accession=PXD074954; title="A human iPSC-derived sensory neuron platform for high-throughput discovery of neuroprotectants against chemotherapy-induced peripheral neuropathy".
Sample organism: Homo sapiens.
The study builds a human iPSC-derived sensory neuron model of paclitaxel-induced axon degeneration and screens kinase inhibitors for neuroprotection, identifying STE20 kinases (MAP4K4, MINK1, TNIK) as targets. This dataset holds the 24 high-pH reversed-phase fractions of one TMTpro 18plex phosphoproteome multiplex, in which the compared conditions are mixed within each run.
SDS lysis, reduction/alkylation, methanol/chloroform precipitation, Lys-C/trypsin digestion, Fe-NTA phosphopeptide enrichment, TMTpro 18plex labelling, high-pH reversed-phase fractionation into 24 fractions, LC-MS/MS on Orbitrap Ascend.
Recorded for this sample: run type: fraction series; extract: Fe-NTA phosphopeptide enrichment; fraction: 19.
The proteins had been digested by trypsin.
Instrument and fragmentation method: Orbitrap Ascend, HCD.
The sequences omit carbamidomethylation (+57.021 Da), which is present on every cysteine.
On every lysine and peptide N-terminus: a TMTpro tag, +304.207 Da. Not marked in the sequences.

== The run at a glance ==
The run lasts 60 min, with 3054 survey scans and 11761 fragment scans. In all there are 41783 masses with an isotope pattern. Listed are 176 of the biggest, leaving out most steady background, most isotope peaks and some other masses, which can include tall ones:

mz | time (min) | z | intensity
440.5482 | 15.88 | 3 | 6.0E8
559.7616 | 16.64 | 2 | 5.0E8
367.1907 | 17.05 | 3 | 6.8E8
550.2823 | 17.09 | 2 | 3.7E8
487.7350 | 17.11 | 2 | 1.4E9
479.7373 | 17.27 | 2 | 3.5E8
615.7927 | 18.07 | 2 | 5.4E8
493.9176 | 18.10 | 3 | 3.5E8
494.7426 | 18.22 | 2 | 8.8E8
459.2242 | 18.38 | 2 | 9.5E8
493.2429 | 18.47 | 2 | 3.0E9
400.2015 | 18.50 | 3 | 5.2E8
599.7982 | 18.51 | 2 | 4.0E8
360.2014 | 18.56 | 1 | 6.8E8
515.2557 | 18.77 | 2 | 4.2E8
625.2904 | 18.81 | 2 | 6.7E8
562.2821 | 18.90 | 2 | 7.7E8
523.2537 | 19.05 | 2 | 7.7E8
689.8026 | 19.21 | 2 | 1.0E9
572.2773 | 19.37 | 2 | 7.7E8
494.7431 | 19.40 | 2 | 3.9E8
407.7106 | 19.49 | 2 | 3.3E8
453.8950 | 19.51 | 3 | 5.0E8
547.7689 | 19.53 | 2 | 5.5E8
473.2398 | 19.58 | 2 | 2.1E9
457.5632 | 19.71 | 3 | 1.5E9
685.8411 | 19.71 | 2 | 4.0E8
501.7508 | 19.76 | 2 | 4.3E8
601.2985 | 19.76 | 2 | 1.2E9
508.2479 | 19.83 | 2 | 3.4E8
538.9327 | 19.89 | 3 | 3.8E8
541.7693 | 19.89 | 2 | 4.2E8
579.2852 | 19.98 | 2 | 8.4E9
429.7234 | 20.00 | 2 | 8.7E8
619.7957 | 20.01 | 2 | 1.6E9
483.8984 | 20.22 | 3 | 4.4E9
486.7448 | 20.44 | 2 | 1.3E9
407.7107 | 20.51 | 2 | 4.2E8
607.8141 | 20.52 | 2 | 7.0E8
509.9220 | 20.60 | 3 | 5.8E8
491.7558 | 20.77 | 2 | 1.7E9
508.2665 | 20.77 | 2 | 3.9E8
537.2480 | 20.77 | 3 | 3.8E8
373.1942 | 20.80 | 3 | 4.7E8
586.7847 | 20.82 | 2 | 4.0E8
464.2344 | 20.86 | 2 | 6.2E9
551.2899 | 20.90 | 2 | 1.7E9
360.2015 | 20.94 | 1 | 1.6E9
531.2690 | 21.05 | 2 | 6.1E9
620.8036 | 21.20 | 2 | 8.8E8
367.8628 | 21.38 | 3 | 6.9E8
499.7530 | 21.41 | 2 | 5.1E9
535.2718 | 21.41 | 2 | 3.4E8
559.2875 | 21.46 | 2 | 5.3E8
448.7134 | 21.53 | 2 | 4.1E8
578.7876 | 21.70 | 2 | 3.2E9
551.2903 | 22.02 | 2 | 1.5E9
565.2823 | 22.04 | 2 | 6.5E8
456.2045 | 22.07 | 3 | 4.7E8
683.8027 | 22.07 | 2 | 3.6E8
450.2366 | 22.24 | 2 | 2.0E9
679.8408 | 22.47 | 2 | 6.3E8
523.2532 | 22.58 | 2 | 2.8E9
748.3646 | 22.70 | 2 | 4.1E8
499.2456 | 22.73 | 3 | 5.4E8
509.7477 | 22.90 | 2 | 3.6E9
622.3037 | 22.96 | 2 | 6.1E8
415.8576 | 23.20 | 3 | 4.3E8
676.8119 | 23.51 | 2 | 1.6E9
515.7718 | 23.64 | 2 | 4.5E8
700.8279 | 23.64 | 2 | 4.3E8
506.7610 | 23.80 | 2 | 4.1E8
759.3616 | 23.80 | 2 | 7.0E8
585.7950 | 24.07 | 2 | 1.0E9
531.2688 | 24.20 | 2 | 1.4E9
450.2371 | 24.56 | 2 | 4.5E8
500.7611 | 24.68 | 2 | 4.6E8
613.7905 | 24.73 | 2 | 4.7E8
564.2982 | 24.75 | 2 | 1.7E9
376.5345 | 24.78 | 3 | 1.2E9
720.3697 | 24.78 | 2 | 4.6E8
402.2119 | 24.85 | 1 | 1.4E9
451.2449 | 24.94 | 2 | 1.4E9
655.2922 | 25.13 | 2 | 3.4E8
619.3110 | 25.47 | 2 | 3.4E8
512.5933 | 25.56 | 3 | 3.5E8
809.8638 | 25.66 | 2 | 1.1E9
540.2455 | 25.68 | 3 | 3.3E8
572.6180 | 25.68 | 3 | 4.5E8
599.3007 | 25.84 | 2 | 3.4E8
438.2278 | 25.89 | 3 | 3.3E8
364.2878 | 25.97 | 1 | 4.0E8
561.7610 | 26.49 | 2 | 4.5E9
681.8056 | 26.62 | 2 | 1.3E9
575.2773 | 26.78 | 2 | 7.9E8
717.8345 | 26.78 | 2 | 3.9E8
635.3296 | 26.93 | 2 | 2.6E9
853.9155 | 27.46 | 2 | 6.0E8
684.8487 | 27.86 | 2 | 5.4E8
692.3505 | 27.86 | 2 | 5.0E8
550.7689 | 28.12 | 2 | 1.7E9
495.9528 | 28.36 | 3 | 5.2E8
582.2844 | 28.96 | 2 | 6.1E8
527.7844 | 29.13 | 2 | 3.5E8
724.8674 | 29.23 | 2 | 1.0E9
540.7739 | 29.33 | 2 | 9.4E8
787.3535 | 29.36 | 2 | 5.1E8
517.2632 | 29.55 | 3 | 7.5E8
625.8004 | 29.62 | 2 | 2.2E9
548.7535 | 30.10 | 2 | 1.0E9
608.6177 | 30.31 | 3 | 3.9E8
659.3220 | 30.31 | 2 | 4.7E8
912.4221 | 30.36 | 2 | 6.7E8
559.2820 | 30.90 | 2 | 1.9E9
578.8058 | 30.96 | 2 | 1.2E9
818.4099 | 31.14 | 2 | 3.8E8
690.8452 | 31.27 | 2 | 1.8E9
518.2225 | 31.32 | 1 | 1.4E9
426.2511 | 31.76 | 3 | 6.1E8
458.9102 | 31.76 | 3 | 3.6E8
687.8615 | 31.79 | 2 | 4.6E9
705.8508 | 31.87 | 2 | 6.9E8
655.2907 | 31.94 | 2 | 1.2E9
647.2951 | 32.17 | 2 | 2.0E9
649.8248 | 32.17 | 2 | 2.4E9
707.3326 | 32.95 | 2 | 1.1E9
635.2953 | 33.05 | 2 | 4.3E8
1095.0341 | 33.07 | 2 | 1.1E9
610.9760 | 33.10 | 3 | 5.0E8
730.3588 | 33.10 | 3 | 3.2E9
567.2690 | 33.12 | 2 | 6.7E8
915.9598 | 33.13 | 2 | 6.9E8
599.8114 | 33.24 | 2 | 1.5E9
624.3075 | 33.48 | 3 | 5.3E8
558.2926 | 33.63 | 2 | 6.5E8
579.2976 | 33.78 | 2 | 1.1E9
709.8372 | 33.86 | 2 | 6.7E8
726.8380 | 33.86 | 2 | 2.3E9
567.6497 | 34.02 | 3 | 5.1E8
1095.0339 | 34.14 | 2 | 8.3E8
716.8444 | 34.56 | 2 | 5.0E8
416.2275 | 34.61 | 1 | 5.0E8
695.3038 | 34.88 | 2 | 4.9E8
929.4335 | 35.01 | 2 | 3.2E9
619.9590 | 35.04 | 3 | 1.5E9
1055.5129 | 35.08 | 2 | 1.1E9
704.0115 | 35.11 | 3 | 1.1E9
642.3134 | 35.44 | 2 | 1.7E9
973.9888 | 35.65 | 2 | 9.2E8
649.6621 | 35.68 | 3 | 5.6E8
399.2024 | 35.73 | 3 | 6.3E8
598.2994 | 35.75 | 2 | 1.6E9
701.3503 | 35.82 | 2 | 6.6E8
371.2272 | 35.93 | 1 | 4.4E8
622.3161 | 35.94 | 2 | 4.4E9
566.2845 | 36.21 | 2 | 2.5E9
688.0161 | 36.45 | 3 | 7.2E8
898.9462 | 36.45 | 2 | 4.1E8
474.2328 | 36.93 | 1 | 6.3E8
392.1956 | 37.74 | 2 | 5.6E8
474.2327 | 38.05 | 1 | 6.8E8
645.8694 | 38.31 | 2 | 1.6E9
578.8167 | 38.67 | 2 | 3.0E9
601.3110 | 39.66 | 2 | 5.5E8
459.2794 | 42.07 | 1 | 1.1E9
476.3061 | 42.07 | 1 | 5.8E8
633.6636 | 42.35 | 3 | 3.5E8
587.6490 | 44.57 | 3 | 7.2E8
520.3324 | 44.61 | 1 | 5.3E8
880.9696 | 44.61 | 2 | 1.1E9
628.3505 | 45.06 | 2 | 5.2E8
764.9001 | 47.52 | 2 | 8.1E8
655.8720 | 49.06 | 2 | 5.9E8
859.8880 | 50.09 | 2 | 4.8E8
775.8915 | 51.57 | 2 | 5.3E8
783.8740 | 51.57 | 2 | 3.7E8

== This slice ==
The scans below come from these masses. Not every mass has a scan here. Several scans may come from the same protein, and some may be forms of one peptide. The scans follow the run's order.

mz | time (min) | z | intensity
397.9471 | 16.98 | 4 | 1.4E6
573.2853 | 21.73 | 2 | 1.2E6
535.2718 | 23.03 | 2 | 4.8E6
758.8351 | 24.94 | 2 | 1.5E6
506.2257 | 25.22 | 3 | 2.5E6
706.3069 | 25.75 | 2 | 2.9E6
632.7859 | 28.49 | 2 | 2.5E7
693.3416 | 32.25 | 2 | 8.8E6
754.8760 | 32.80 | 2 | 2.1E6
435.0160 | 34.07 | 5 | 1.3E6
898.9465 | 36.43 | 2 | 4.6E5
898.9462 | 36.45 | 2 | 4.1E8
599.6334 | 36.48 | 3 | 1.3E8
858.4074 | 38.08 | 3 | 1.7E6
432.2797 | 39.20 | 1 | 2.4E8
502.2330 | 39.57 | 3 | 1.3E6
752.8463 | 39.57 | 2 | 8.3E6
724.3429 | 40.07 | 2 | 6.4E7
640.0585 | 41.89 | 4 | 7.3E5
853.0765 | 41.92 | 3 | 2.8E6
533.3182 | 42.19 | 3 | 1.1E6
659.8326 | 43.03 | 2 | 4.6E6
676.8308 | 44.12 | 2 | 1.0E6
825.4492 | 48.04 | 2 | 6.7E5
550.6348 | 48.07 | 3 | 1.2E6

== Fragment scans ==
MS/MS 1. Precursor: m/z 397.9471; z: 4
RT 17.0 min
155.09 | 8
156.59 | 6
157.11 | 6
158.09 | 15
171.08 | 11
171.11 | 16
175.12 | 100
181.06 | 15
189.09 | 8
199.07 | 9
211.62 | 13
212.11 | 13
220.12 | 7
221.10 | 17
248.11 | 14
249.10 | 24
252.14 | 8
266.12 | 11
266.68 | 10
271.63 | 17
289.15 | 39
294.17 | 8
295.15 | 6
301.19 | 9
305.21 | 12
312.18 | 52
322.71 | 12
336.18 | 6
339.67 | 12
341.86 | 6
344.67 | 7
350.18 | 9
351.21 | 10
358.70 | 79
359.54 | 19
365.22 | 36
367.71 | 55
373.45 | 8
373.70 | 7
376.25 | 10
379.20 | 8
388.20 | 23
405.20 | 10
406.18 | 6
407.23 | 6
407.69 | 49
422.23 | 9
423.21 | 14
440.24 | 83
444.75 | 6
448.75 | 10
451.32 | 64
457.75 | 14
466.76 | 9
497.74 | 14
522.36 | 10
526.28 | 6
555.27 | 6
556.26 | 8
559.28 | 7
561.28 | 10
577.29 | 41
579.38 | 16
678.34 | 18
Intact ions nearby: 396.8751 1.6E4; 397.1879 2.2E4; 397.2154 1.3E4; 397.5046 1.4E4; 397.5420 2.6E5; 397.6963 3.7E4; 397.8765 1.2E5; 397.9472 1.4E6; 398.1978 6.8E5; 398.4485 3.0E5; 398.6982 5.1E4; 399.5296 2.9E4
Likeliest peptide: ARS[Phospho]DPTHQHR, probability 0.99
Protein: Dual specificity tyrosine-phosphorylation-regulated kinase 1A (DYRK1A, Q13627)
Fragment annotation:
y2++	156.59
y1-H2O+	157.11
y1-NH3+	158.09
y1+	175.12
y3-NH3++	212.11
internal-HQ	266.12
b2++	266.68
y4++	289.15
y2-H2O+	294.17
y2-NH3+	295.15
b3-H3PO4++	301.19
whole tag	305.21
y2+	312.18
y5++	339.67
b3++	350.18
b4-H3PO4++	358.70
prec-H3PO4++++	373.45
prec-H3PO4++++ isotope	373.70
b1+	376.25
y6-H2O++	379.20
y6++	388.20
b5-H3PO4++	407.23
b4++	407.69
y3-H2O+	422.23
y3-NH3+	423.21
y3+	440.24
b6-H3PO4++	457.75
b6-H2O++	497.74
b7-H3PO4++	526.28
y4+	577.29
y5+	678.34

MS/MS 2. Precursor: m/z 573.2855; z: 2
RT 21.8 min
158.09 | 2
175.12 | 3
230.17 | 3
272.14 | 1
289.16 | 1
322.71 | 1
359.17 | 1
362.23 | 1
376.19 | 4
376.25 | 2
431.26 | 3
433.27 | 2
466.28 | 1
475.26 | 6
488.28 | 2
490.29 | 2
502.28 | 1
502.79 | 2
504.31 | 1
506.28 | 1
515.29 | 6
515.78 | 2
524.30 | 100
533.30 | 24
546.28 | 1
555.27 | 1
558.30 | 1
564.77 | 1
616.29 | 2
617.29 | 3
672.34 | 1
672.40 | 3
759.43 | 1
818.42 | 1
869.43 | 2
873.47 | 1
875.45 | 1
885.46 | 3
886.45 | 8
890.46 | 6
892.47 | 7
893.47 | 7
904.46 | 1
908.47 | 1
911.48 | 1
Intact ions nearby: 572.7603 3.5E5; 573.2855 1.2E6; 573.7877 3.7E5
Likeliest peptide: ANT[Phospho]VSGGR, probability 0.99
Protein: Rap guanine nucleotide exchange factor 6 (RAPGEF6, Q8TEU7)
Fragment annotation:
y1-NH3+	158.09
y1+	175.12
y3-NH3+	272.14
y3+	289.16
y4-NH3+	359.17
y4+	376.19
b1+	376.25
y5+	475.26
b2+	490.29
prec-H3PO4++	524.30
y6-H3PO4+	558.30
prec-NH3++	564.77
y7-H3PO4+	672.34
b4-H3PO4+	672.40
b5-H3PO4+	759.43
b7-H3PO4+	873.47

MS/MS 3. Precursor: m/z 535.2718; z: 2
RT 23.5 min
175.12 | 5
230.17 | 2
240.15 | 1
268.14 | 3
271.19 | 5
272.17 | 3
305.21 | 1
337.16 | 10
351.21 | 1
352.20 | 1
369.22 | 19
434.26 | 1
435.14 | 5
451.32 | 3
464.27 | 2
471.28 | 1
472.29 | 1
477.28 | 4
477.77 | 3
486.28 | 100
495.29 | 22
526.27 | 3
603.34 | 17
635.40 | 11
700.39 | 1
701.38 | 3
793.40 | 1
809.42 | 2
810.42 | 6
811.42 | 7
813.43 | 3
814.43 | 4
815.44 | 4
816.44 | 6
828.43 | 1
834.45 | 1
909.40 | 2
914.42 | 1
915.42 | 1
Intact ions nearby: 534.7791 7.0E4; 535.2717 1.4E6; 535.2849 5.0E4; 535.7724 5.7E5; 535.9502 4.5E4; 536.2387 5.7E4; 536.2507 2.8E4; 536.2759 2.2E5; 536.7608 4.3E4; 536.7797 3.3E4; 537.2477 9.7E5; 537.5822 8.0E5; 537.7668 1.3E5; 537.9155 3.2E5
Likeliest peptide: TAGS[Phospho]PPR, probability 0.35
Protein: Endothelin receptor type B (EDNRB, P24530), if the peptide is right
Fragment annotation:
y1+	175.12
y2+	272.17
whole tag	305.21
y3-H2O+	351.21
y3-NH3+	352.20
y3+	369.22
prec-H3PO4++	486.28
prec-H2O++	526.27
b4-H3PO4+	603.34
b5-H3PO4+	700.39

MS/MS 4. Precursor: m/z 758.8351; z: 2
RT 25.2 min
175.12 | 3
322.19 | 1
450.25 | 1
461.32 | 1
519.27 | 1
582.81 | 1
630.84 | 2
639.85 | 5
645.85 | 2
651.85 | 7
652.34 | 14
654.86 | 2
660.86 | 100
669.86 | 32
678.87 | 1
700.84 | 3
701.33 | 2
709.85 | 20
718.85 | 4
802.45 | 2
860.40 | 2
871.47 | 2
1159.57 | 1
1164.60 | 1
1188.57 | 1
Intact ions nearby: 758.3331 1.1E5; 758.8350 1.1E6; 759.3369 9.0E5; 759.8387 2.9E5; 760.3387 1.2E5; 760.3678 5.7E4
Likeliest peptide: RS[Phospho]QGSS[Phospho]QFR, probability 0.50; else RSQGS[Phospho]S[Phospho]QFR, probability 0.40
The site of the modification is ambiguous.
Protein: Serine/threonine-protein phosphatase 2A 56 kDa regulatory subunit alpha isoform (PPP2R5A, Q15172)
Fragment annotation (first sequence):
y1+	175.12
y2+	322.19
y3+	450.25
b1+	461.32
y4-H3PO4+	519.27
prec-H3PO4++	709.85
b5-H3PO4+	802.45

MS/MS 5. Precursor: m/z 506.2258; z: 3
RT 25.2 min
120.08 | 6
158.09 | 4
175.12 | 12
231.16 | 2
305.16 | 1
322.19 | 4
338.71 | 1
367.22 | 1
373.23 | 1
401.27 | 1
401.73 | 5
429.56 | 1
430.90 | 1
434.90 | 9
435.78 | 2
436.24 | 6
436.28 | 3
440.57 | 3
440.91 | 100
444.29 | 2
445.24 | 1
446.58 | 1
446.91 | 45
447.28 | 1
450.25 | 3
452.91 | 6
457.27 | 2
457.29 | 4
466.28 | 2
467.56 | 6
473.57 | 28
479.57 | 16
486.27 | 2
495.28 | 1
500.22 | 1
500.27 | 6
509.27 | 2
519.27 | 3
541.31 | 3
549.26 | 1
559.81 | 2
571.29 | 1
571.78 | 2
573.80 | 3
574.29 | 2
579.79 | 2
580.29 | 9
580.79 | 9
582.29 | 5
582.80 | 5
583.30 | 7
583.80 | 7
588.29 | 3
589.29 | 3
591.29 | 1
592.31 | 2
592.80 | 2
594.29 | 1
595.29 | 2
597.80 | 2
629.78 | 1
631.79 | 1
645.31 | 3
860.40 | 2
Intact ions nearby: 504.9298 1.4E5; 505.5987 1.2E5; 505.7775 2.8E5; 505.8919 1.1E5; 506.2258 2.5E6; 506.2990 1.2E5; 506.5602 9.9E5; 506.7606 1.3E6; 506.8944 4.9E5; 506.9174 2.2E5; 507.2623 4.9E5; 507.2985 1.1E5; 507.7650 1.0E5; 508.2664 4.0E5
Likeliest peptide: RSQGS[Phospho]S[Phospho]QFR, probability 0.98
Protein: Serine/threonine-protein phosphatase 2A 56 kDa regulatory subunit alpha isoform (PPP2R5A, Q15172)
Fragment annotation:
imm. F	120.08
y1-NH3+	158.09
y1+	175.12
b1++	231.16
y2-NH3+	305.16
y2+	322.19
b3++	338.71
b4++	367.22
b5-H3PO4++	401.73
y3+	450.25
prec-H3PO4+++	473.57
prec-H2O+++	500.22
y4-H3PO4+	519.27
b7-H3PO4++	549.26

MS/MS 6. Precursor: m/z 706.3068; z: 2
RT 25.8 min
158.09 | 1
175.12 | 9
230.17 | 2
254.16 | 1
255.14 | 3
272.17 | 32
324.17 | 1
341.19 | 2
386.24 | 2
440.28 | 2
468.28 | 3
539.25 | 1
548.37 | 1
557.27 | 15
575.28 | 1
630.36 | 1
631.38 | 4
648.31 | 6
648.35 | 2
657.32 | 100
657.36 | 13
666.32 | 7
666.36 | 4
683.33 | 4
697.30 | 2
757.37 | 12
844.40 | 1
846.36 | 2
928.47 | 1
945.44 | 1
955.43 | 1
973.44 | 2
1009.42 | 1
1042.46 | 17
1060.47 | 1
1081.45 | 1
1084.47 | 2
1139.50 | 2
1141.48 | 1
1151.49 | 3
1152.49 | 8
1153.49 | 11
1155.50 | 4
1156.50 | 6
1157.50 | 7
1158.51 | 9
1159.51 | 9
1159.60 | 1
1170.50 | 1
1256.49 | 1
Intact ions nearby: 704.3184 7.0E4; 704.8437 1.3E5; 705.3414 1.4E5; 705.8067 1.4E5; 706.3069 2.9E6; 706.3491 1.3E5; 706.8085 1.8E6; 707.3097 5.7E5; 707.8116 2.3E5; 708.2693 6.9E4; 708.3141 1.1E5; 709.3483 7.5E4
Likeliest peptide: YSSDSES[Phospho]PR, probability 0.99
Protein: Neugrin (NGRN, Q9NPE2)
Fragment annotation:
y1-NH3+	158.09
y1+	175.12
y2-H2O+	254.16
y2-NH3+	255.14
y2+	272.17
y3-H3PO4+	341.19
a1+	440.28
b1+	468.28
y5-H3PO4+	557.27
prec-H3PO4++	657.32
prec-H2O++	697.30
b4+	757.37
b5+	844.40
y8-H3PO4+	846.36
a6+	945.44
b6-H2O+	955.43
b6+	973.44
b7-H3PO4+	1042.46

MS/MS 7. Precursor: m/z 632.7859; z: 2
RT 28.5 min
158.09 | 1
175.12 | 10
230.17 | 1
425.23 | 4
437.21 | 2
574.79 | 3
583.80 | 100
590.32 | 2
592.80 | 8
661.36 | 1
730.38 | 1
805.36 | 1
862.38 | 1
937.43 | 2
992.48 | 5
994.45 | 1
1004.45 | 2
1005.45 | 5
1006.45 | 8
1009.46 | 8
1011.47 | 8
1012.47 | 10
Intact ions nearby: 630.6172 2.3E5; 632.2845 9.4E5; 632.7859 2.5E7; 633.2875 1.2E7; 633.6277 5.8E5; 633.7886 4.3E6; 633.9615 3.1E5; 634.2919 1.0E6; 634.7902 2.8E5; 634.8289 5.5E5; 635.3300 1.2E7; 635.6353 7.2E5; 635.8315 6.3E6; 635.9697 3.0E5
Likeliest peptide: GGGGGAS[Phospho]FDR, probability 0.99
Protein: Heterogeneous nuclear ribonucleoprotein M (HNRNPM, P52272)
Fragment annotation:
y1-NH3+	158.09
y1+	175.12
y3+	437.21
prec-H3PO4++	583.80
b5+	590.32
b6+	661.36
b7-H3PO4+	730.38
y9-H3PO4+	805.36
b9-H3PO4+	992.48

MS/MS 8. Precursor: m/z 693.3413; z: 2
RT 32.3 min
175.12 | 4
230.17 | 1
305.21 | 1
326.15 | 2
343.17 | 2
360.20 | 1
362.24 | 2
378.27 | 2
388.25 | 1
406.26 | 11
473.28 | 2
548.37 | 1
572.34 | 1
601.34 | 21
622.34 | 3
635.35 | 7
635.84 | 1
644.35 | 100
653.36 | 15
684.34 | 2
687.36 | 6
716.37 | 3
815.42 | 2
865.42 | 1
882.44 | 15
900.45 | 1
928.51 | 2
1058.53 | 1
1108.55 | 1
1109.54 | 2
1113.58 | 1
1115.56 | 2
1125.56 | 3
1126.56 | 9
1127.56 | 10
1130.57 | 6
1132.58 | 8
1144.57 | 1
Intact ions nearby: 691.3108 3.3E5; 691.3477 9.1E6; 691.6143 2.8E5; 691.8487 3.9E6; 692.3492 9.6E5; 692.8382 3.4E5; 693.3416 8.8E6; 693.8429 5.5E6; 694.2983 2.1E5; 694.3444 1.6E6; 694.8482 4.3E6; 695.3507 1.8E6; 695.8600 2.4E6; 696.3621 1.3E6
Likeliest peptide: TPS[Phospho]DGALGQR, probability 0.80; else T[Phospho]PSDGALGQR, probability 0.20
The site of the modification is ambiguous.
Protein: Mitogen-activated protein kinase kinase kinase 10 (MAP3K10, Q02779)
Fragment annotation (first sequence):
y1+	175.12
whole tag	305.21
y3-NH3+	343.17
y3+	360.20
a1+	378.27
b1+	406.26
y4+	473.28
b3-H3PO4+	572.34
y6+	601.34
prec-H3PO4++	644.35
prec-H2O++	684.34
b4-H3PO4+	687.36
y7+	716.37
b6-H3PO4+	815.42
y9-H3PO4+	882.44
b7-H3PO4+	928.51
b9-H3PO4+	1113.58

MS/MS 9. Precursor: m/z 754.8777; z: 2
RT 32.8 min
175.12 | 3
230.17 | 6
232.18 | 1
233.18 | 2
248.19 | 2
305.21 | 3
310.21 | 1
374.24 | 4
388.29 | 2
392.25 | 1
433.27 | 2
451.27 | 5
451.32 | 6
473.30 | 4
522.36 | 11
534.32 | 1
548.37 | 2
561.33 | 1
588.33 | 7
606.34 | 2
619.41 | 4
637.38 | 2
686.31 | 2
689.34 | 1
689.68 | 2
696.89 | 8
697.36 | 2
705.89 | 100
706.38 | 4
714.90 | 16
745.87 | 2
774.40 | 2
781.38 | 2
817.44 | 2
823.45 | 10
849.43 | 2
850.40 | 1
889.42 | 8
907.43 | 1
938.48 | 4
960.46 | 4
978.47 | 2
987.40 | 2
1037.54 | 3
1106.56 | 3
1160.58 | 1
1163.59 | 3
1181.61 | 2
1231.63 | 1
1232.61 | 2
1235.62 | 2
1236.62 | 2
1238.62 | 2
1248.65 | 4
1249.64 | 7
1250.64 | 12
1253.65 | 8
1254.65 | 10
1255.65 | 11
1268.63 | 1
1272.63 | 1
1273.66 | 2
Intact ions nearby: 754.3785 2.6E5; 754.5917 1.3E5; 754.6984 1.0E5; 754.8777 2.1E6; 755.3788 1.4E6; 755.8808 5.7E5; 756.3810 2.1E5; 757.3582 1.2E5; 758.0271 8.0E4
Likeliest peptide: S[Phospho]VDGEDAK, probability 0.99
Protein: Synaptotagmin-6 (SYT6, Q5T7P8)
Fragment annotation:
whole tag	305.21
y1+	451.32
b2-H3PO4+	473.30
y2+	522.36
b3-H3PO4+	588.33
y3+	637.38
b3+	686.31
prec-H3PO4++	705.89
prec-H2O++	745.87
b5-H3PO4+	774.40
y5+	823.45
b6-H3PO4+	889.42
y6+	938.48
b7-H3PO4+	960.46
b6+	987.40
y7+	1037.54

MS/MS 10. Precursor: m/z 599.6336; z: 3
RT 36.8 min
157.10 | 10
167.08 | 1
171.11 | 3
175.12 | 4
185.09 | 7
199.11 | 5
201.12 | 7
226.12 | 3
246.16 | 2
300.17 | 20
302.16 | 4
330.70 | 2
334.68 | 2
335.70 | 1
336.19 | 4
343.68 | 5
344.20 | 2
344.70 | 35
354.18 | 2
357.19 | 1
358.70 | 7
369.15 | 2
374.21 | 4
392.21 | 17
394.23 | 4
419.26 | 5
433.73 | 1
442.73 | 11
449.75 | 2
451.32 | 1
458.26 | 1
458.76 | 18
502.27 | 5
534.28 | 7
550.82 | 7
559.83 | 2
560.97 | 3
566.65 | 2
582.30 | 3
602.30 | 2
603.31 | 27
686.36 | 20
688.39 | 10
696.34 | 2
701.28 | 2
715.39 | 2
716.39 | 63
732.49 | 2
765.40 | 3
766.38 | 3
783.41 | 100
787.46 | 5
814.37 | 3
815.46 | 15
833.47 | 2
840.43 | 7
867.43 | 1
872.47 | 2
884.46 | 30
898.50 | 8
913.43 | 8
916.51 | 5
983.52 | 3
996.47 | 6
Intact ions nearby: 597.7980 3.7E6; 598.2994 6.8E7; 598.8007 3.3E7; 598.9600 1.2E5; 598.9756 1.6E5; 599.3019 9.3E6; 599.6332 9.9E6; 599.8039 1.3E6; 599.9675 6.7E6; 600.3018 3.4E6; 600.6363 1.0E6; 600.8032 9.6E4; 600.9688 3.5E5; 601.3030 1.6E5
Likeliest peptide: NDS[Phospho]LVTPSPQQAR, probability 0.99
Protein: Isoform 2 of Mitochondrial fission factor (MFF, Q9GZY8-2)
Fragment annotation:
internal-PS-CO	157.10
internal-PS-H2O	167.08
internal-TP-CO	171.11
y1+	175.12
internal-PS	185.09
internal-TP	199.11
internal-VT	201.12
internal-PQ	226.12
y2+	246.16
y5++	300.17
y6-H2O++	334.68
y6++	343.68
internal-PQQ	354.18
y3-NH3+	357.19
y3+	374.21
y7++	392.21
b1+	419.26
y8-H2O++	433.73
y8++	442.73
y4+	502.27
b2+	534.28
y5-NH3+	582.30
b3-H3PO4+	603.31
y6+	686.36
b3+	701.28
b4-H3PO4+	716.39
y7-H2O+	765.40
y7-NH3+	766.38
y7+	783.41
b4+	814.37
b5-H3PO4+	815.46
y8-NH3+	867.43
y8+	884.46
b5+	913.43
b6-H3PO4+	916.51
y9+	983.52
b6-H2O+	996.47

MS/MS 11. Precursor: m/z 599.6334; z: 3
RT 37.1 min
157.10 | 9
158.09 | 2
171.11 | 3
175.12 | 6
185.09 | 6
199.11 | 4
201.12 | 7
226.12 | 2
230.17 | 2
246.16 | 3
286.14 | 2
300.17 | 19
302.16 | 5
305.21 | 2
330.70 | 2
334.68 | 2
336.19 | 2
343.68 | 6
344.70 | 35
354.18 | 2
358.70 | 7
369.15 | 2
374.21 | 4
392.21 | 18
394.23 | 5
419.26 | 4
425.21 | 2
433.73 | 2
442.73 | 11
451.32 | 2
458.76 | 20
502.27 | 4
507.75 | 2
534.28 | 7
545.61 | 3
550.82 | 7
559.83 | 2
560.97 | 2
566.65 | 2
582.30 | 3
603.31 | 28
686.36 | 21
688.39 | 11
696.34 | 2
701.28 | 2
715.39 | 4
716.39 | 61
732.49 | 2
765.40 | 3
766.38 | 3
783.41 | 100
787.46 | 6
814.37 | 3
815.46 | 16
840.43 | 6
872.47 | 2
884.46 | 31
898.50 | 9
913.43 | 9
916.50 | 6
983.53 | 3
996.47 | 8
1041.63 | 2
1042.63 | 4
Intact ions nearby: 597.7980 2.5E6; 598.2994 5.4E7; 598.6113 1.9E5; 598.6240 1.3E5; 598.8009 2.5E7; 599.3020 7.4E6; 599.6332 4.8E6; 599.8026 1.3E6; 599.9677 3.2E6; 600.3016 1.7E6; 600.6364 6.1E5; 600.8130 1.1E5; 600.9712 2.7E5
Same precursor as scan 10 and at about the same time. Recurring here: scan 10's y5++, y6+, y6++, y7+, y7++, y8+, y8++ and y9+.
Likeliest peptide: NDS[Phospho]LVTPSPQQAR, probability 0.99
Protein: Isoform 2 of Mitochondrial fission factor (MFF, Q9GZY8-2)
Fragment annotation:
internal-PS-CO	157.10
y1-NH3+	158.09
internal-TP-CO	171.11
y1+	175.12
internal-PS	185.09
internal-TP	199.11
internal-VT	201.12
internal-PQ	226.12
y2+	246.16
internal-TPS	286.14
y5++	300.17
whole tag	305.21
y6-H2O++	334.68
y6++	343.68
internal-PQQ	354.18
y3+	374.21
y7++	392.21
b1+	419.26
internal-PQQA	425.21
y8-H2O++	433.73
y8++	442.73
y4+	502.27
b2+	534.28
y5-NH3+	582.30
b3-H3PO4+	603.31
y6+	686.36
b3+	701.28
b4-H3PO4+	716.39
y7-H2O+	765.40
y7-NH3+	766.38
y7+	783.41
b4+	814.37
b5-H3PO4+	815.46
y8+	884.46
b5+	913.43
b6-H3PO4+	916.50
y9+	983.53
b6-H2O+	996.47

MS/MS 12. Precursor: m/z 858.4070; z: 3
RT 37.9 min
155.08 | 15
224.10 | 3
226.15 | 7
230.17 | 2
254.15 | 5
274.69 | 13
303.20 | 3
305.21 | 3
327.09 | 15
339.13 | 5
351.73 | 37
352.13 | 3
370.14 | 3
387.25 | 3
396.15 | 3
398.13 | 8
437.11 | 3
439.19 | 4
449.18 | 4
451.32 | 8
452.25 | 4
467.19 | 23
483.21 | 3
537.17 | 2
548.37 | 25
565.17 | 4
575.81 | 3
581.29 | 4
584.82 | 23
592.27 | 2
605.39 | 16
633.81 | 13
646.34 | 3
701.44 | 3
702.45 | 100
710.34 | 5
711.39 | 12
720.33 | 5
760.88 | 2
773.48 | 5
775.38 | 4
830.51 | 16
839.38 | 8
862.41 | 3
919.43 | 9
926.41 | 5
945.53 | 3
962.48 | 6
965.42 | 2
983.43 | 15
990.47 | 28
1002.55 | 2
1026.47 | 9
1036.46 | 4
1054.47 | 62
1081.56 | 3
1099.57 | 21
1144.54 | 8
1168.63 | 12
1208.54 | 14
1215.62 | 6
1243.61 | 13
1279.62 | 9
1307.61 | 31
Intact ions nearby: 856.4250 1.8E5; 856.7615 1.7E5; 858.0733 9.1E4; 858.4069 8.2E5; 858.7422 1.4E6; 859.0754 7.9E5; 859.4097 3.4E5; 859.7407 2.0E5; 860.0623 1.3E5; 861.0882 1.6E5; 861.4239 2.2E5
Likeliest peptide: M[Oxidation]EEESGAPGVPS[Phospho]GN[Deamidated]GAPGPK, probability 0.90
Protein: Heterogeneous nuclear ribonucleoprotein M (HNRNPM, P52272)
Fragment annotation:
internal-PG	155.08
internal-PGV	254.15
y2++	274.69
y3++	303.20
whole tag	305.21
y4++	351.73
y5++	387.25
internal-PS[Phospho]GN[Deamidated]	437.11
y1+	451.32
b1+	452.25
y2+	548.37
internal-PS[Phospho]GN[Deamidated]GA	565.17
b2+	581.29
y10-H3PO4++	584.82
y3+	605.39
y10++	633.81
b3-CH4SO+	646.34
y4+	702.45
b3+	710.34
y13-H3PO4++	711.39
y5+	773.48
b4-CH4SO+	775.38
y6+	830.51
b4+	839.38
b5-CH4SO+	862.41
b6-CH4SO+	919.43
b5+	926.41
y7+	945.53
b6-H2O+	965.42
b6+	983.43
b7-CH4SO+	990.47
y8+	1002.55
a7+	1026.47
b7-H2O+	1036.46
b7+	1054.47
b9-CH4SO+	1144.54
y10-H3PO4+	1168.63
b9+	1208.54
b10-CH4SO+	1243.61
a10+	1279.62
b10+	1307.61

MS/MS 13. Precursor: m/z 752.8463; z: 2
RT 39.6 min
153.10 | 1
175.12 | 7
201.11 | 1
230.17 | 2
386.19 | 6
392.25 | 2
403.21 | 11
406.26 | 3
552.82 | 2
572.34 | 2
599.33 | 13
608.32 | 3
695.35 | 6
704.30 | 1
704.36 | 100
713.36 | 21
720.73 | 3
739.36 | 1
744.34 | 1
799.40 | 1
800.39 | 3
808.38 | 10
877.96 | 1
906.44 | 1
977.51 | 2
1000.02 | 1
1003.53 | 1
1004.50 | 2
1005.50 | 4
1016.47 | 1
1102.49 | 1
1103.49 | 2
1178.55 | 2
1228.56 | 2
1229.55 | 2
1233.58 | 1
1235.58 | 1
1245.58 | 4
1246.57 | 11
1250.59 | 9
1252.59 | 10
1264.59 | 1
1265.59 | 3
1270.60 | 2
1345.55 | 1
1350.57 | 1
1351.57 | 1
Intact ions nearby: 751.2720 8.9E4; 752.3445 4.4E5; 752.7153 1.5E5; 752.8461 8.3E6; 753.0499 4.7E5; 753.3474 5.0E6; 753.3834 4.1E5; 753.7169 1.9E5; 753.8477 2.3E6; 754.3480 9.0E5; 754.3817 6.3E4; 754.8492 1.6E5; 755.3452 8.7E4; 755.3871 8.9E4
Likeliest peptide: SSEMS[Phospho]PVPMR, probability 0.99
Protein: Rap guanine nucleotide exchange factor 6 (RAPGEF6, Q8TEU7)
Fragment annotation:
y1+	175.12
y3-NH3+	386.19
b1+	392.25
y3+	403.21
y5+	599.33
b3+	608.32
b4+	739.36
prec-NH3++	744.34
y7-H3PO4+	799.40
b5-H3PO4+	808.38
b7-H3PO4+	1004.50
b7+	1102.49

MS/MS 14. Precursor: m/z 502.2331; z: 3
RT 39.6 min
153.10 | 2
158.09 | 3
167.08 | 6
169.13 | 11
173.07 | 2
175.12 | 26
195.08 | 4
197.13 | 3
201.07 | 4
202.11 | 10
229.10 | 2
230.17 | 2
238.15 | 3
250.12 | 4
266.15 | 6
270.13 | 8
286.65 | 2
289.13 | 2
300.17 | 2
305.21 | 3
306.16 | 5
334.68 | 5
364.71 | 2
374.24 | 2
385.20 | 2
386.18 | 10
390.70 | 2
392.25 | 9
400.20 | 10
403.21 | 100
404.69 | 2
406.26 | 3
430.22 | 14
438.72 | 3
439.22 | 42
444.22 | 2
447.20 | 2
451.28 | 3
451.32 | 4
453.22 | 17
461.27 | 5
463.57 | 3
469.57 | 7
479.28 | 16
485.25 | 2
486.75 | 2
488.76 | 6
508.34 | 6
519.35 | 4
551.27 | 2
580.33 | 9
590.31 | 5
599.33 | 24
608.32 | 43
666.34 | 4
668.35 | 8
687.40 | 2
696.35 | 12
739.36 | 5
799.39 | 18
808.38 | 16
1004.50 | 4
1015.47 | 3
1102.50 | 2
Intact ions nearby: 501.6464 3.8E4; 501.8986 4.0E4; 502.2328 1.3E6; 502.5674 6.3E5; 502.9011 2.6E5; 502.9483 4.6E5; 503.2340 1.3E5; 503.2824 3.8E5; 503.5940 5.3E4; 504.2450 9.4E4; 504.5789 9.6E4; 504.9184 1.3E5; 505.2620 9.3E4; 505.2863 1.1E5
Same neutral mass as scan 13, in a different charge state and at about the same time. Shared peaks include scan 13's b1+, b3+, b4+, y1+, y3+ and y5+.
Likeliest peptide: SSEMS[Phospho]PVPMR, probability 0.99
Protein: Rap guanine nucleotide exchange factor 6 (RAPGEF6, Q8TEU7)
Fragment annotation:
y1-NH3+	158.09
internal-PV-CO	169.13
y1+	175.12
internal-PV	197.13
y3++	202.11
internal-PM	229.10
y2-NH3+	289.13
y5++	300.17
whole tag	305.21
y2+	306.16
y6-H3PO4++	334.68
y3-H2O+	385.20
y3-NH3+	386.18
b1+	392.25
y7-H3PO4++	400.20
y3+	403.21
a2+	451.28
b2-H2O+	461.27
prec-H3PO4+++	469.57
b2+	479.28
y4-NH3+	485.25
a3+	580.33
b3-H2O+	590.31
y5+	599.33
b3+	608.32
y6-H3PO4+	668.35
b4+	739.36
y7-H3PO4+	799.39
b5-H3PO4+	808.38
b7-H3PO4+	1004.50
y9-H3PO4+	1015.47

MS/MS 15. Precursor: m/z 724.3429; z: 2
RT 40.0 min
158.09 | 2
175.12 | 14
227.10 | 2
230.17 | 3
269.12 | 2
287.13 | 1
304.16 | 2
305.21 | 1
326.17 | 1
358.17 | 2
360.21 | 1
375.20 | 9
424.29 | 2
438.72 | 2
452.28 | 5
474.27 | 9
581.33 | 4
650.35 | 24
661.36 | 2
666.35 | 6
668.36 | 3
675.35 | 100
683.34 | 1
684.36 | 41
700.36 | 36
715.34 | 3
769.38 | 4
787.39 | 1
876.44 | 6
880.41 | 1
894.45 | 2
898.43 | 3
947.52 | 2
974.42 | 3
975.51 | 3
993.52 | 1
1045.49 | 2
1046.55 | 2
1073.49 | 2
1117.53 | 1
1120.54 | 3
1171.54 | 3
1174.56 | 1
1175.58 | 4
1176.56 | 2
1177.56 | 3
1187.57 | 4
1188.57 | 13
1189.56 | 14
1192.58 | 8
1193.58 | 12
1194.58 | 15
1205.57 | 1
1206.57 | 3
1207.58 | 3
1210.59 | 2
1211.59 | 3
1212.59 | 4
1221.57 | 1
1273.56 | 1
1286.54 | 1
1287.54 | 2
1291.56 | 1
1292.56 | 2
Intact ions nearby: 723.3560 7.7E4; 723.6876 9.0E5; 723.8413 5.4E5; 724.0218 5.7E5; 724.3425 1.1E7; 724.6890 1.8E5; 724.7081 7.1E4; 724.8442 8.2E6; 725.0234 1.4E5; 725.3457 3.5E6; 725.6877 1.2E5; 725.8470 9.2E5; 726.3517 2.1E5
Likeliest peptide: FES[Phospho]PEVAER, probability 0.99
Protein: Heterogeneous nuclear ribonucleoprotein M (HNRNPM, P52272)
Fragment annotation:
y1-NH3+	158.09
y1+	175.12
internal-PE	227.10
y2-NH3+	287.13
y2+	304.16
whole tag	305.21
internal-PEV	326.17
y3-NH3+	358.17
y3+	375.20
a1+	424.29
b1+	452.28
y4+	474.27
b2+	581.33
b3-H3PO4+	650.35
prec-H3PO4++	675.35
y6-NH3+	683.34
y6+	700.36
prec-H2O++	715.34
y7-H3PO4+	769.38
b5-H3PO4+	876.44
y8-H3PO4+	898.43
b5+	974.42
b6-H3PO4+	975.51
a6+	1045.49
b7-H3PO4+	1046.55
b6+	1073.49
b8-H3PO4+	1175.58
b8+	1273.56

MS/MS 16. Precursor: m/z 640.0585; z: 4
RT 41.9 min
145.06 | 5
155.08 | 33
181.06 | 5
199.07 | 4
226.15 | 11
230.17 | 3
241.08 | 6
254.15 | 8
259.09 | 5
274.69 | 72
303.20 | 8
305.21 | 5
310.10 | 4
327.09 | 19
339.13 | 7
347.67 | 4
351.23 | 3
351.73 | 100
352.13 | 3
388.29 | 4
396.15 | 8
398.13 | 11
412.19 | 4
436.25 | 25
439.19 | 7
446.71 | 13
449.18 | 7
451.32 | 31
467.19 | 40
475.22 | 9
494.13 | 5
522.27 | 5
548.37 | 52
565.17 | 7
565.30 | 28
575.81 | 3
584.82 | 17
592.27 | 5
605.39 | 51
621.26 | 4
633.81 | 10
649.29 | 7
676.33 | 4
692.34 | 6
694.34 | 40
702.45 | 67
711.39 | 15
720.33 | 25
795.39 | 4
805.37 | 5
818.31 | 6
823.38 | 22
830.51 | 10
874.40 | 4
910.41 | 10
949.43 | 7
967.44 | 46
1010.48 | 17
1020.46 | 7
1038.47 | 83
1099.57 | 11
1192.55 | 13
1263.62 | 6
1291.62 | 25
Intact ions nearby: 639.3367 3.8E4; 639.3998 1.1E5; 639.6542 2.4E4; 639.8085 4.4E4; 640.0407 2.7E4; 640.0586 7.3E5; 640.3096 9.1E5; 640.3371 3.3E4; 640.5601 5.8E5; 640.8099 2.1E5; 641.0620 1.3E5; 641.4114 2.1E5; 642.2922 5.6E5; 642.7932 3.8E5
Relative to scan 12, this peptide measures about 15.99 Da lighter. The peaks in common include scan 12's y2+, y2++, y3+, y3++, y4+, y4++, y6+ and y10++. Moved by the same mass: that scan's b1+ to 436.25, b2+ to 565.30, b3+ to 694.34, b4+ to 823.38, b5+ to 910.41.
Likeliest peptide: MEEESGAPGVPS[Phospho]GN[Deamidated]GAPGPK, probability 0.90
Protein: Heterogeneous nuclear ribonucleoprotein M (HNRNPM, P52272)
Fragment annotation:
internal-SG	145.06
internal-PG	155.08
internal-EE-H2O	241.08
internal-PGV	254.15
internal-EE	259.09
y2++	274.69
y3++	303.20
whole tag	305.21
y4++	351.73
b1+	436.25
y1+	451.32
internal-PS[Phospho]GN[Deamidated]G	494.13
y2+	548.37
internal-PS[Phospho]GN[Deamidated]GA	565.17
b2+	565.30
y10-H3PO4++	584.82
y3+	605.39
y10++	633.81
b3-H2O+	676.33
b3+	694.34
y4+	702.45
y13-H3PO4++	711.39
a4+	795.39
b4-H2O+	805.37
b4+	823.38
y6+	830.51
b5+	910.41
b6-H2O+	949.43
b6+	967.44
a7+	1010.48
b7-H2O+	1020.46
b7+	1038.47
b9+	1192.55
a10+	1263.62
b10+	1291.62

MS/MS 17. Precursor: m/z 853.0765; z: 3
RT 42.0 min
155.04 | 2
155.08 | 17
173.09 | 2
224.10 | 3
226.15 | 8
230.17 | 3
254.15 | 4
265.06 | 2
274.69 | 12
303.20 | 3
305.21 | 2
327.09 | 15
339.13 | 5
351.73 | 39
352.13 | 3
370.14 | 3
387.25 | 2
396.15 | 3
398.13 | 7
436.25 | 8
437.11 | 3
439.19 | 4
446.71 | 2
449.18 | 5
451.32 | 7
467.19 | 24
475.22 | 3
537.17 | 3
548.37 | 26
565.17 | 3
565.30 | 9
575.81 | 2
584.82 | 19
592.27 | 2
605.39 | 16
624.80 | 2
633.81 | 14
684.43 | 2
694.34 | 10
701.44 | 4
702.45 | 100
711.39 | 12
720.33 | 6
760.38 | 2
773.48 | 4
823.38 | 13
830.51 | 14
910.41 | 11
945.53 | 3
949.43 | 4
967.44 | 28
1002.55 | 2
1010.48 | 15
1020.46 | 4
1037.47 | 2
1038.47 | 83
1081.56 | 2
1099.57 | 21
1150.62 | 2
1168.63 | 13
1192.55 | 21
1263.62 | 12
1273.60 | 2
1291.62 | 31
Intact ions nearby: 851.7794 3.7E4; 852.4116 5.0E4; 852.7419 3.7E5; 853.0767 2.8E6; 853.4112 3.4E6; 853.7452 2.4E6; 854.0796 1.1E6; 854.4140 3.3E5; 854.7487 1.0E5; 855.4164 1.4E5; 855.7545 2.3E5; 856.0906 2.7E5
The same neutral mass as scan 16, in a different charge state and at about the same time. Shared peaks include scan 16's y2+, y2++, y3+, y3++, y4+, y4++, y6+ and y10++.
Likeliest peptide: MEEESGAPGVPS[Phospho]GN[Deamidated]GAPGPK, probability 0.90
Protein: Heterogeneous nuclear ribonucleoprotein M (HNRNPM, P52272)
Fragment annotation:
internal-PG	155.08
internal-PGV	254.15
internal-PS[Phospho]	265.06
y2++	274.69
y3++	303.20
whole tag	305.21
y4++	351.73
y5++	387.25
b1+	436.25
internal-PS[Phospho]GN[Deamidated]	437.11
y1+	451.32
y2+	548.37
internal-PS[Phospho]GN[Deamidated]GA	565.17
b2+	565.30
y10-H3PO4++	584.82
y3+	605.39
y10-H2O++	624.80
y10++	633.81
y4-H2O+	684.43
b3+	694.34
y4+	702.45
y13-H3PO4++	711.39
y13++	760.38
y5+	773.48
b4+	823.38
y6+	830.51
b5+	910.41
y7+	945.53
b6-H2O+	949.43
b6+	967.44
y8+	1002.55
a7+	1010.48
b7-H2O+	1020.46
b7+	1038.47
y10-H3PO4+	1168.63
b9+	1192.55
a10+	1263.62
b10-H2O+	1273.60
b10+	1291.62

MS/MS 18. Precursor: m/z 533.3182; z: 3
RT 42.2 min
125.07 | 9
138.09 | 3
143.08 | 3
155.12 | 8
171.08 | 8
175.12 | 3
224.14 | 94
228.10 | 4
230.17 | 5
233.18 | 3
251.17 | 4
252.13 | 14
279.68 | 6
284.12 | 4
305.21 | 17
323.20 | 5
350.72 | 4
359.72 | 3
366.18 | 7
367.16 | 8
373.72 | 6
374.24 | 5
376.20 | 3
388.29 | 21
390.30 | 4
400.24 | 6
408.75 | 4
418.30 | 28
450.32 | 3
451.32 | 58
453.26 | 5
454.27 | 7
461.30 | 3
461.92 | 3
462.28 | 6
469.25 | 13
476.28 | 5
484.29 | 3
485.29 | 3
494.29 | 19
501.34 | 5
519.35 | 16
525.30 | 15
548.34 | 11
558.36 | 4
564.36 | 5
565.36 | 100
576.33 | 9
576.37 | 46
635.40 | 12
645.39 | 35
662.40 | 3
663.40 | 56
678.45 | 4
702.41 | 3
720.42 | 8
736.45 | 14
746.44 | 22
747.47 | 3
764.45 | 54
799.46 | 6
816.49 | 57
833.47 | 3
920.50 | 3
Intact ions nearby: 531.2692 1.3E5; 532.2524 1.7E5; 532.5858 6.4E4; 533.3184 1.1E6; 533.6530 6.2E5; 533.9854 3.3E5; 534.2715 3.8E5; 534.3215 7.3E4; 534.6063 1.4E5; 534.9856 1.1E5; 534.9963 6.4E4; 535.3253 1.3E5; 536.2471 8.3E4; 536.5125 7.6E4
Likeliest peptide: unidentified

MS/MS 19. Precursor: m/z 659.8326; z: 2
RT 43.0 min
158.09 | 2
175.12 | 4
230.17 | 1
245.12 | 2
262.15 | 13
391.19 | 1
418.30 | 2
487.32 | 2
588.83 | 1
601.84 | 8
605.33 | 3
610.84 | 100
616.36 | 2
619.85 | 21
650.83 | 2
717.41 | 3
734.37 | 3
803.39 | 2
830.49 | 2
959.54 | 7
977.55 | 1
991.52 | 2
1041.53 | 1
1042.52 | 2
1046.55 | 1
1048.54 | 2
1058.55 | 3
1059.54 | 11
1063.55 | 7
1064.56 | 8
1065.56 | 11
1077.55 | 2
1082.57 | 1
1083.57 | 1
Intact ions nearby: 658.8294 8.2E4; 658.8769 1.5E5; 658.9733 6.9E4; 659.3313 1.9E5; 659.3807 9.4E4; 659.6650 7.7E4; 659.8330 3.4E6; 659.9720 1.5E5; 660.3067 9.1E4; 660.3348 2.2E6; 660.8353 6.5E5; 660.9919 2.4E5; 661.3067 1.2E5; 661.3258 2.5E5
Likeliest peptide: IS[Phospho]ETLESR, probability 0.99
Protein: Girdin (CCDC88A, Q3V6T2)
Fragment annotation:
y1-NH3+	158.09
y1+	175.12
y2-NH3+	245.12
y2+	262.15
y3+	391.19
b1+	418.30
b2-H3PO4+	487.32
y5+	605.33
prec-H3PO4++	610.84
b3-H3PO4+	616.36
prec-H2O++	650.83
b4-H3PO4+	717.41
y6+	734.37
y7-H3PO4+	803.39
b5-H3PO4+	830.49
b6-H3PO4+	959.54

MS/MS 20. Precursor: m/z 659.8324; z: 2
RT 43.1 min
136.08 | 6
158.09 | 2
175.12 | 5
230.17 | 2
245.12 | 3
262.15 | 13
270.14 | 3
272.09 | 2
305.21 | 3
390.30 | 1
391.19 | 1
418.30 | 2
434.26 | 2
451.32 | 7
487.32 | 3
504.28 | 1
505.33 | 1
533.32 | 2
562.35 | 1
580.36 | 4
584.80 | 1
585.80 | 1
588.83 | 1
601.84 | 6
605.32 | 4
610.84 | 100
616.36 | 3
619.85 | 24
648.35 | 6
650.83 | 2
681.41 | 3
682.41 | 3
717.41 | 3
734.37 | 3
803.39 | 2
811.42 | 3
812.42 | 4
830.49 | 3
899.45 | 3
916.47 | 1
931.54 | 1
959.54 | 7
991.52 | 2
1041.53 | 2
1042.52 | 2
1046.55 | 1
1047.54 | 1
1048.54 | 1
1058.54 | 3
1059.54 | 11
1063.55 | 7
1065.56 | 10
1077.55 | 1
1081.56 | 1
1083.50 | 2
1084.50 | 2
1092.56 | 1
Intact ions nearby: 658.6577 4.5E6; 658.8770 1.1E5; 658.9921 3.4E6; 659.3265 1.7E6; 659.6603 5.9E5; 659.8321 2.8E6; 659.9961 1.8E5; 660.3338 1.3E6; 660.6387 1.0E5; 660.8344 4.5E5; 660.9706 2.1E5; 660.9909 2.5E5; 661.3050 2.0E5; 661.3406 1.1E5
The same precursor as scan 19 and at about the same time. The peaks in common include that scan's b1+, y1+, y2+, y3+, y5+ and y6+.
Likeliest peptide: IS[Phospho]ETLESR, probability 0.98
Protein: Girdin (CCDC88A, Q3V6T2)
Fragment annotation:
y1-NH3+	158.09
y1+	175.12
y2-NH3+	245.12
y2+	262.15
whole tag	305.21
a1+	390.30
y3+	391.19
b1+	418.30
b2-H3PO4+	487.32
y4+	504.28
y5+	605.32
prec-H3PO4++	610.84
b3-H3PO4+	616.36
prec-H2O++	650.83
b4-H3PO4+	717.41
y6+	734.37
y7-H3PO4+	803.39
b5-H3PO4+	830.49
b6-H3PO4+	959.54

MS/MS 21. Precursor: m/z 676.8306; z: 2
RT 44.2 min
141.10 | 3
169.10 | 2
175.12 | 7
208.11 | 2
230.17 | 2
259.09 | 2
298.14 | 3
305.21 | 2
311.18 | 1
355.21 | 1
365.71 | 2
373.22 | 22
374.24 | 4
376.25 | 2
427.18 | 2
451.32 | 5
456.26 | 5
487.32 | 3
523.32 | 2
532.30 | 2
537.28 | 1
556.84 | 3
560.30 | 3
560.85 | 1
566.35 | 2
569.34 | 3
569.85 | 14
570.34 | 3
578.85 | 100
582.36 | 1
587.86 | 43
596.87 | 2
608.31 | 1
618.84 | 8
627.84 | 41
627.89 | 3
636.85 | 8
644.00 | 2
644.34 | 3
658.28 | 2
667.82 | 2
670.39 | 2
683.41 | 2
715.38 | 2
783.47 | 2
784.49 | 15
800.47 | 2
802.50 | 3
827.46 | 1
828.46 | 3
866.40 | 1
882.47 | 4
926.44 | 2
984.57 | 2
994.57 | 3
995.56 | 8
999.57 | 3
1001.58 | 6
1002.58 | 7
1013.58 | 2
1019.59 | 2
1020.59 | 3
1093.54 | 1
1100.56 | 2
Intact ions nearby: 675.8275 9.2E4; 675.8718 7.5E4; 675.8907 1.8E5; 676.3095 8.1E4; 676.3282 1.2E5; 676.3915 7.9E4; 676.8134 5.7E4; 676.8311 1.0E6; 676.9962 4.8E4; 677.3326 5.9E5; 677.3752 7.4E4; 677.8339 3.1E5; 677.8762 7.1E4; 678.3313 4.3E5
Likeliest peptide: S[Phospho]LTLT[Phospho]PTR, probability 0.95
Protein: Girdin (CCDC88A, Q3V6T2)
Fragment annotation:
y1+	175.12
whole tag	305.21
y3-H2O+	355.21
y3+	373.22
y4-H3PO4+	456.26
b2-H3PO4+	487.32
y5-H3PO4+	569.34
prec-H3PO4++	627.84
prec-H2O++	667.82
y6-H3PO4+	670.39
y7-H3PO4+	783.47
b5-H3PO4+	882.47

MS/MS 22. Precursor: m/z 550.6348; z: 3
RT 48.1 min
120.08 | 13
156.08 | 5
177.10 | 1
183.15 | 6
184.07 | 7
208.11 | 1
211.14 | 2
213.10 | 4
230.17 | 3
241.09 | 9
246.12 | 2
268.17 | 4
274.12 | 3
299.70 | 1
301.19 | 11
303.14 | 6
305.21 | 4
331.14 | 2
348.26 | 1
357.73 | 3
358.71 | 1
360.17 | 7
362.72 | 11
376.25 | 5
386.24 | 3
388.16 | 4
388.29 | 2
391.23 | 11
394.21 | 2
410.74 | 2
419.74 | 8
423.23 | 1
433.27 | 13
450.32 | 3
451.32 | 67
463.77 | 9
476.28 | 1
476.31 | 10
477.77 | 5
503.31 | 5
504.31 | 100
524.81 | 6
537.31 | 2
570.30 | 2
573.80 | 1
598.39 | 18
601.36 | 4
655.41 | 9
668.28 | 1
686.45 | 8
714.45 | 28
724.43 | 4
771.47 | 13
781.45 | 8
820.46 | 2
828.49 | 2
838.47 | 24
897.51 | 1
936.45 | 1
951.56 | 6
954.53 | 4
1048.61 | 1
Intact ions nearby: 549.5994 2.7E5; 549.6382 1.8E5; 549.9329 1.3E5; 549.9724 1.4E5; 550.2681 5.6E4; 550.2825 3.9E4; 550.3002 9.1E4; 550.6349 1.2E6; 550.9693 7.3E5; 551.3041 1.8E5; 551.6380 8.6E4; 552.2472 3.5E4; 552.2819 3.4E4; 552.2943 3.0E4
Likeliest peptide: AGAPLGGS[Phospho]GFK, probability 0.99
Protein: Proline-rich transmembrane protein 4 (PRRT4, C9JH25)
Fragment annotation:
imm. F	120.08
internal-PL-CO	183.15
internal-PL	211.14
internal-PLG	268.17
y2++	299.70
whole tag	305.21
a1+	348.26
y4-H3PO4++	362.72
b1+	376.25
y5-H3PO4++	391.23
y6-H3PO4++	419.74
b2+	433.27
y1+	451.32
y7-H3PO4++	476.28
a3+	476.31
b3+	504.31
y8-H3PO4++	524.81
y8++	573.80
y2+	598.39
b4+	601.36
y3+	655.41
a5+	686.45
b5+	714.45
y4-H3PO4+	724.43
b6+	771.47
y5-H3PO4+	781.45
b7+	828.49
y6-H3PO4+	838.47
b8-H3PO4+	897.51
y6+	936.45
y7-H3PO4+	951.56
b9-H3PO4+	954.53
y8-H3PO4+	1048.61

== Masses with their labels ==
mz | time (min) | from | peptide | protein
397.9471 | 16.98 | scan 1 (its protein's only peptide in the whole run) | ARS[Phospho]DPTHQHR | DYRK1A (rests on one peptide)
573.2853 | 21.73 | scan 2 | ANT[Phospho]VSGGR | RAPGEF6
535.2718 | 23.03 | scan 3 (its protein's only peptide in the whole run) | TAGS[Phospho]PPR (only a guess) | EDNRB, if the peptide is right (rests on one peptide)
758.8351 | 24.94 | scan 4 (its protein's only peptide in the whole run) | RS[Phospho]QGSS[Phospho]QFR (site uncertain) | PPP2R5A (rests on one peptide)
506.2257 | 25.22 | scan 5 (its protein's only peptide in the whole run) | RSQGS[Phospho]S[Phospho]QFR | PPP2R5A (rests on one peptide)
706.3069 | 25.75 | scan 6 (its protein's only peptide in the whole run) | YSSDSES[Phospho]PR | NGRN (rests on one peptide)
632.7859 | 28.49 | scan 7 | GGGGGAS[Phospho]FDR | HNRNPM
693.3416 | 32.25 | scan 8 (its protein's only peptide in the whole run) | TPS[Phospho]DGALGQR (site uncertain) | MAP3K10 (rests on one peptide)
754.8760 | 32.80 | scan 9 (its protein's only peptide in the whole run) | S[Phospho]VDGEDAK | SYT6 (rests on one peptide)
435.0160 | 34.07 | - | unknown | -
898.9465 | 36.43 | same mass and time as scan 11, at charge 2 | NDS[Phospho]LVTPSPQQAR | MFF
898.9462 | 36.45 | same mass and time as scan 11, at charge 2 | NDS[Phospho]LVTPSPQQAR | MFF
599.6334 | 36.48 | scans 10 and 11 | NDS[Phospho]LVTPSPQQAR | MFF
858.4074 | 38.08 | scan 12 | M[Oxidation]EEESGAPGVPS[Phospho]GN[Deamidated]GAPGPK | HNRNPM
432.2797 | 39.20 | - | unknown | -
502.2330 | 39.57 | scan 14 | SSEMS[Phospho]PVPMR | RAPGEF6
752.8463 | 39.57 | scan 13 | SSEMS[Phospho]PVPMR | RAPGEF6
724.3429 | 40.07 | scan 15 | FES[Phospho]PEVAER | HNRNPM
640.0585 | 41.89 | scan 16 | MEEESGAPGVPS[Phospho]GN[Deamidated]GAPGPK | HNRNPM
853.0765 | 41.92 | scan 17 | MEEESGAPGVPS[Phospho]GN[Deamidated]GAPGPK | HNRNPM
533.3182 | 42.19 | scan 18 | unknown | -
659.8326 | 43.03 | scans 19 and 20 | IS[Phospho]ETLESR | CCDC88A
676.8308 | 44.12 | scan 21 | S[Phospho]LTLT[Phospho]PTR | CCDC88A
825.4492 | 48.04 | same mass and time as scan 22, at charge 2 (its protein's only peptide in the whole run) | AGAPLGGS[Phospho]GFK | PRRT4 (rests on one peptide)
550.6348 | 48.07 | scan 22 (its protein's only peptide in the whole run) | AGAPLGGS[Phospho]GFK | PRRT4 (rests on one peptide)

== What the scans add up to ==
- Scans 2, 13 and 14: 2 peptides of Rap guanine nucleotide exchange factor 6 (RAPGEF6, Q8TEU7). These scans cover residues 666-673 and 1153-1162 of its 1601 residues.
- Scans 7, 12, 15, 16 and 17: 3 peptides of Heterogeneous nuclear ribonucleoprotein M (HNRNPM, P52272). These scans cover residues 18-37, 612-621 and 699-707 of its 730 residues.
- Scans 19, 20 and 21: 2 peptides of Girdin (CCDC88A, Q3V6T2). These scans cover residues 1417-1424 and 1660-1667 of its 1871 residues.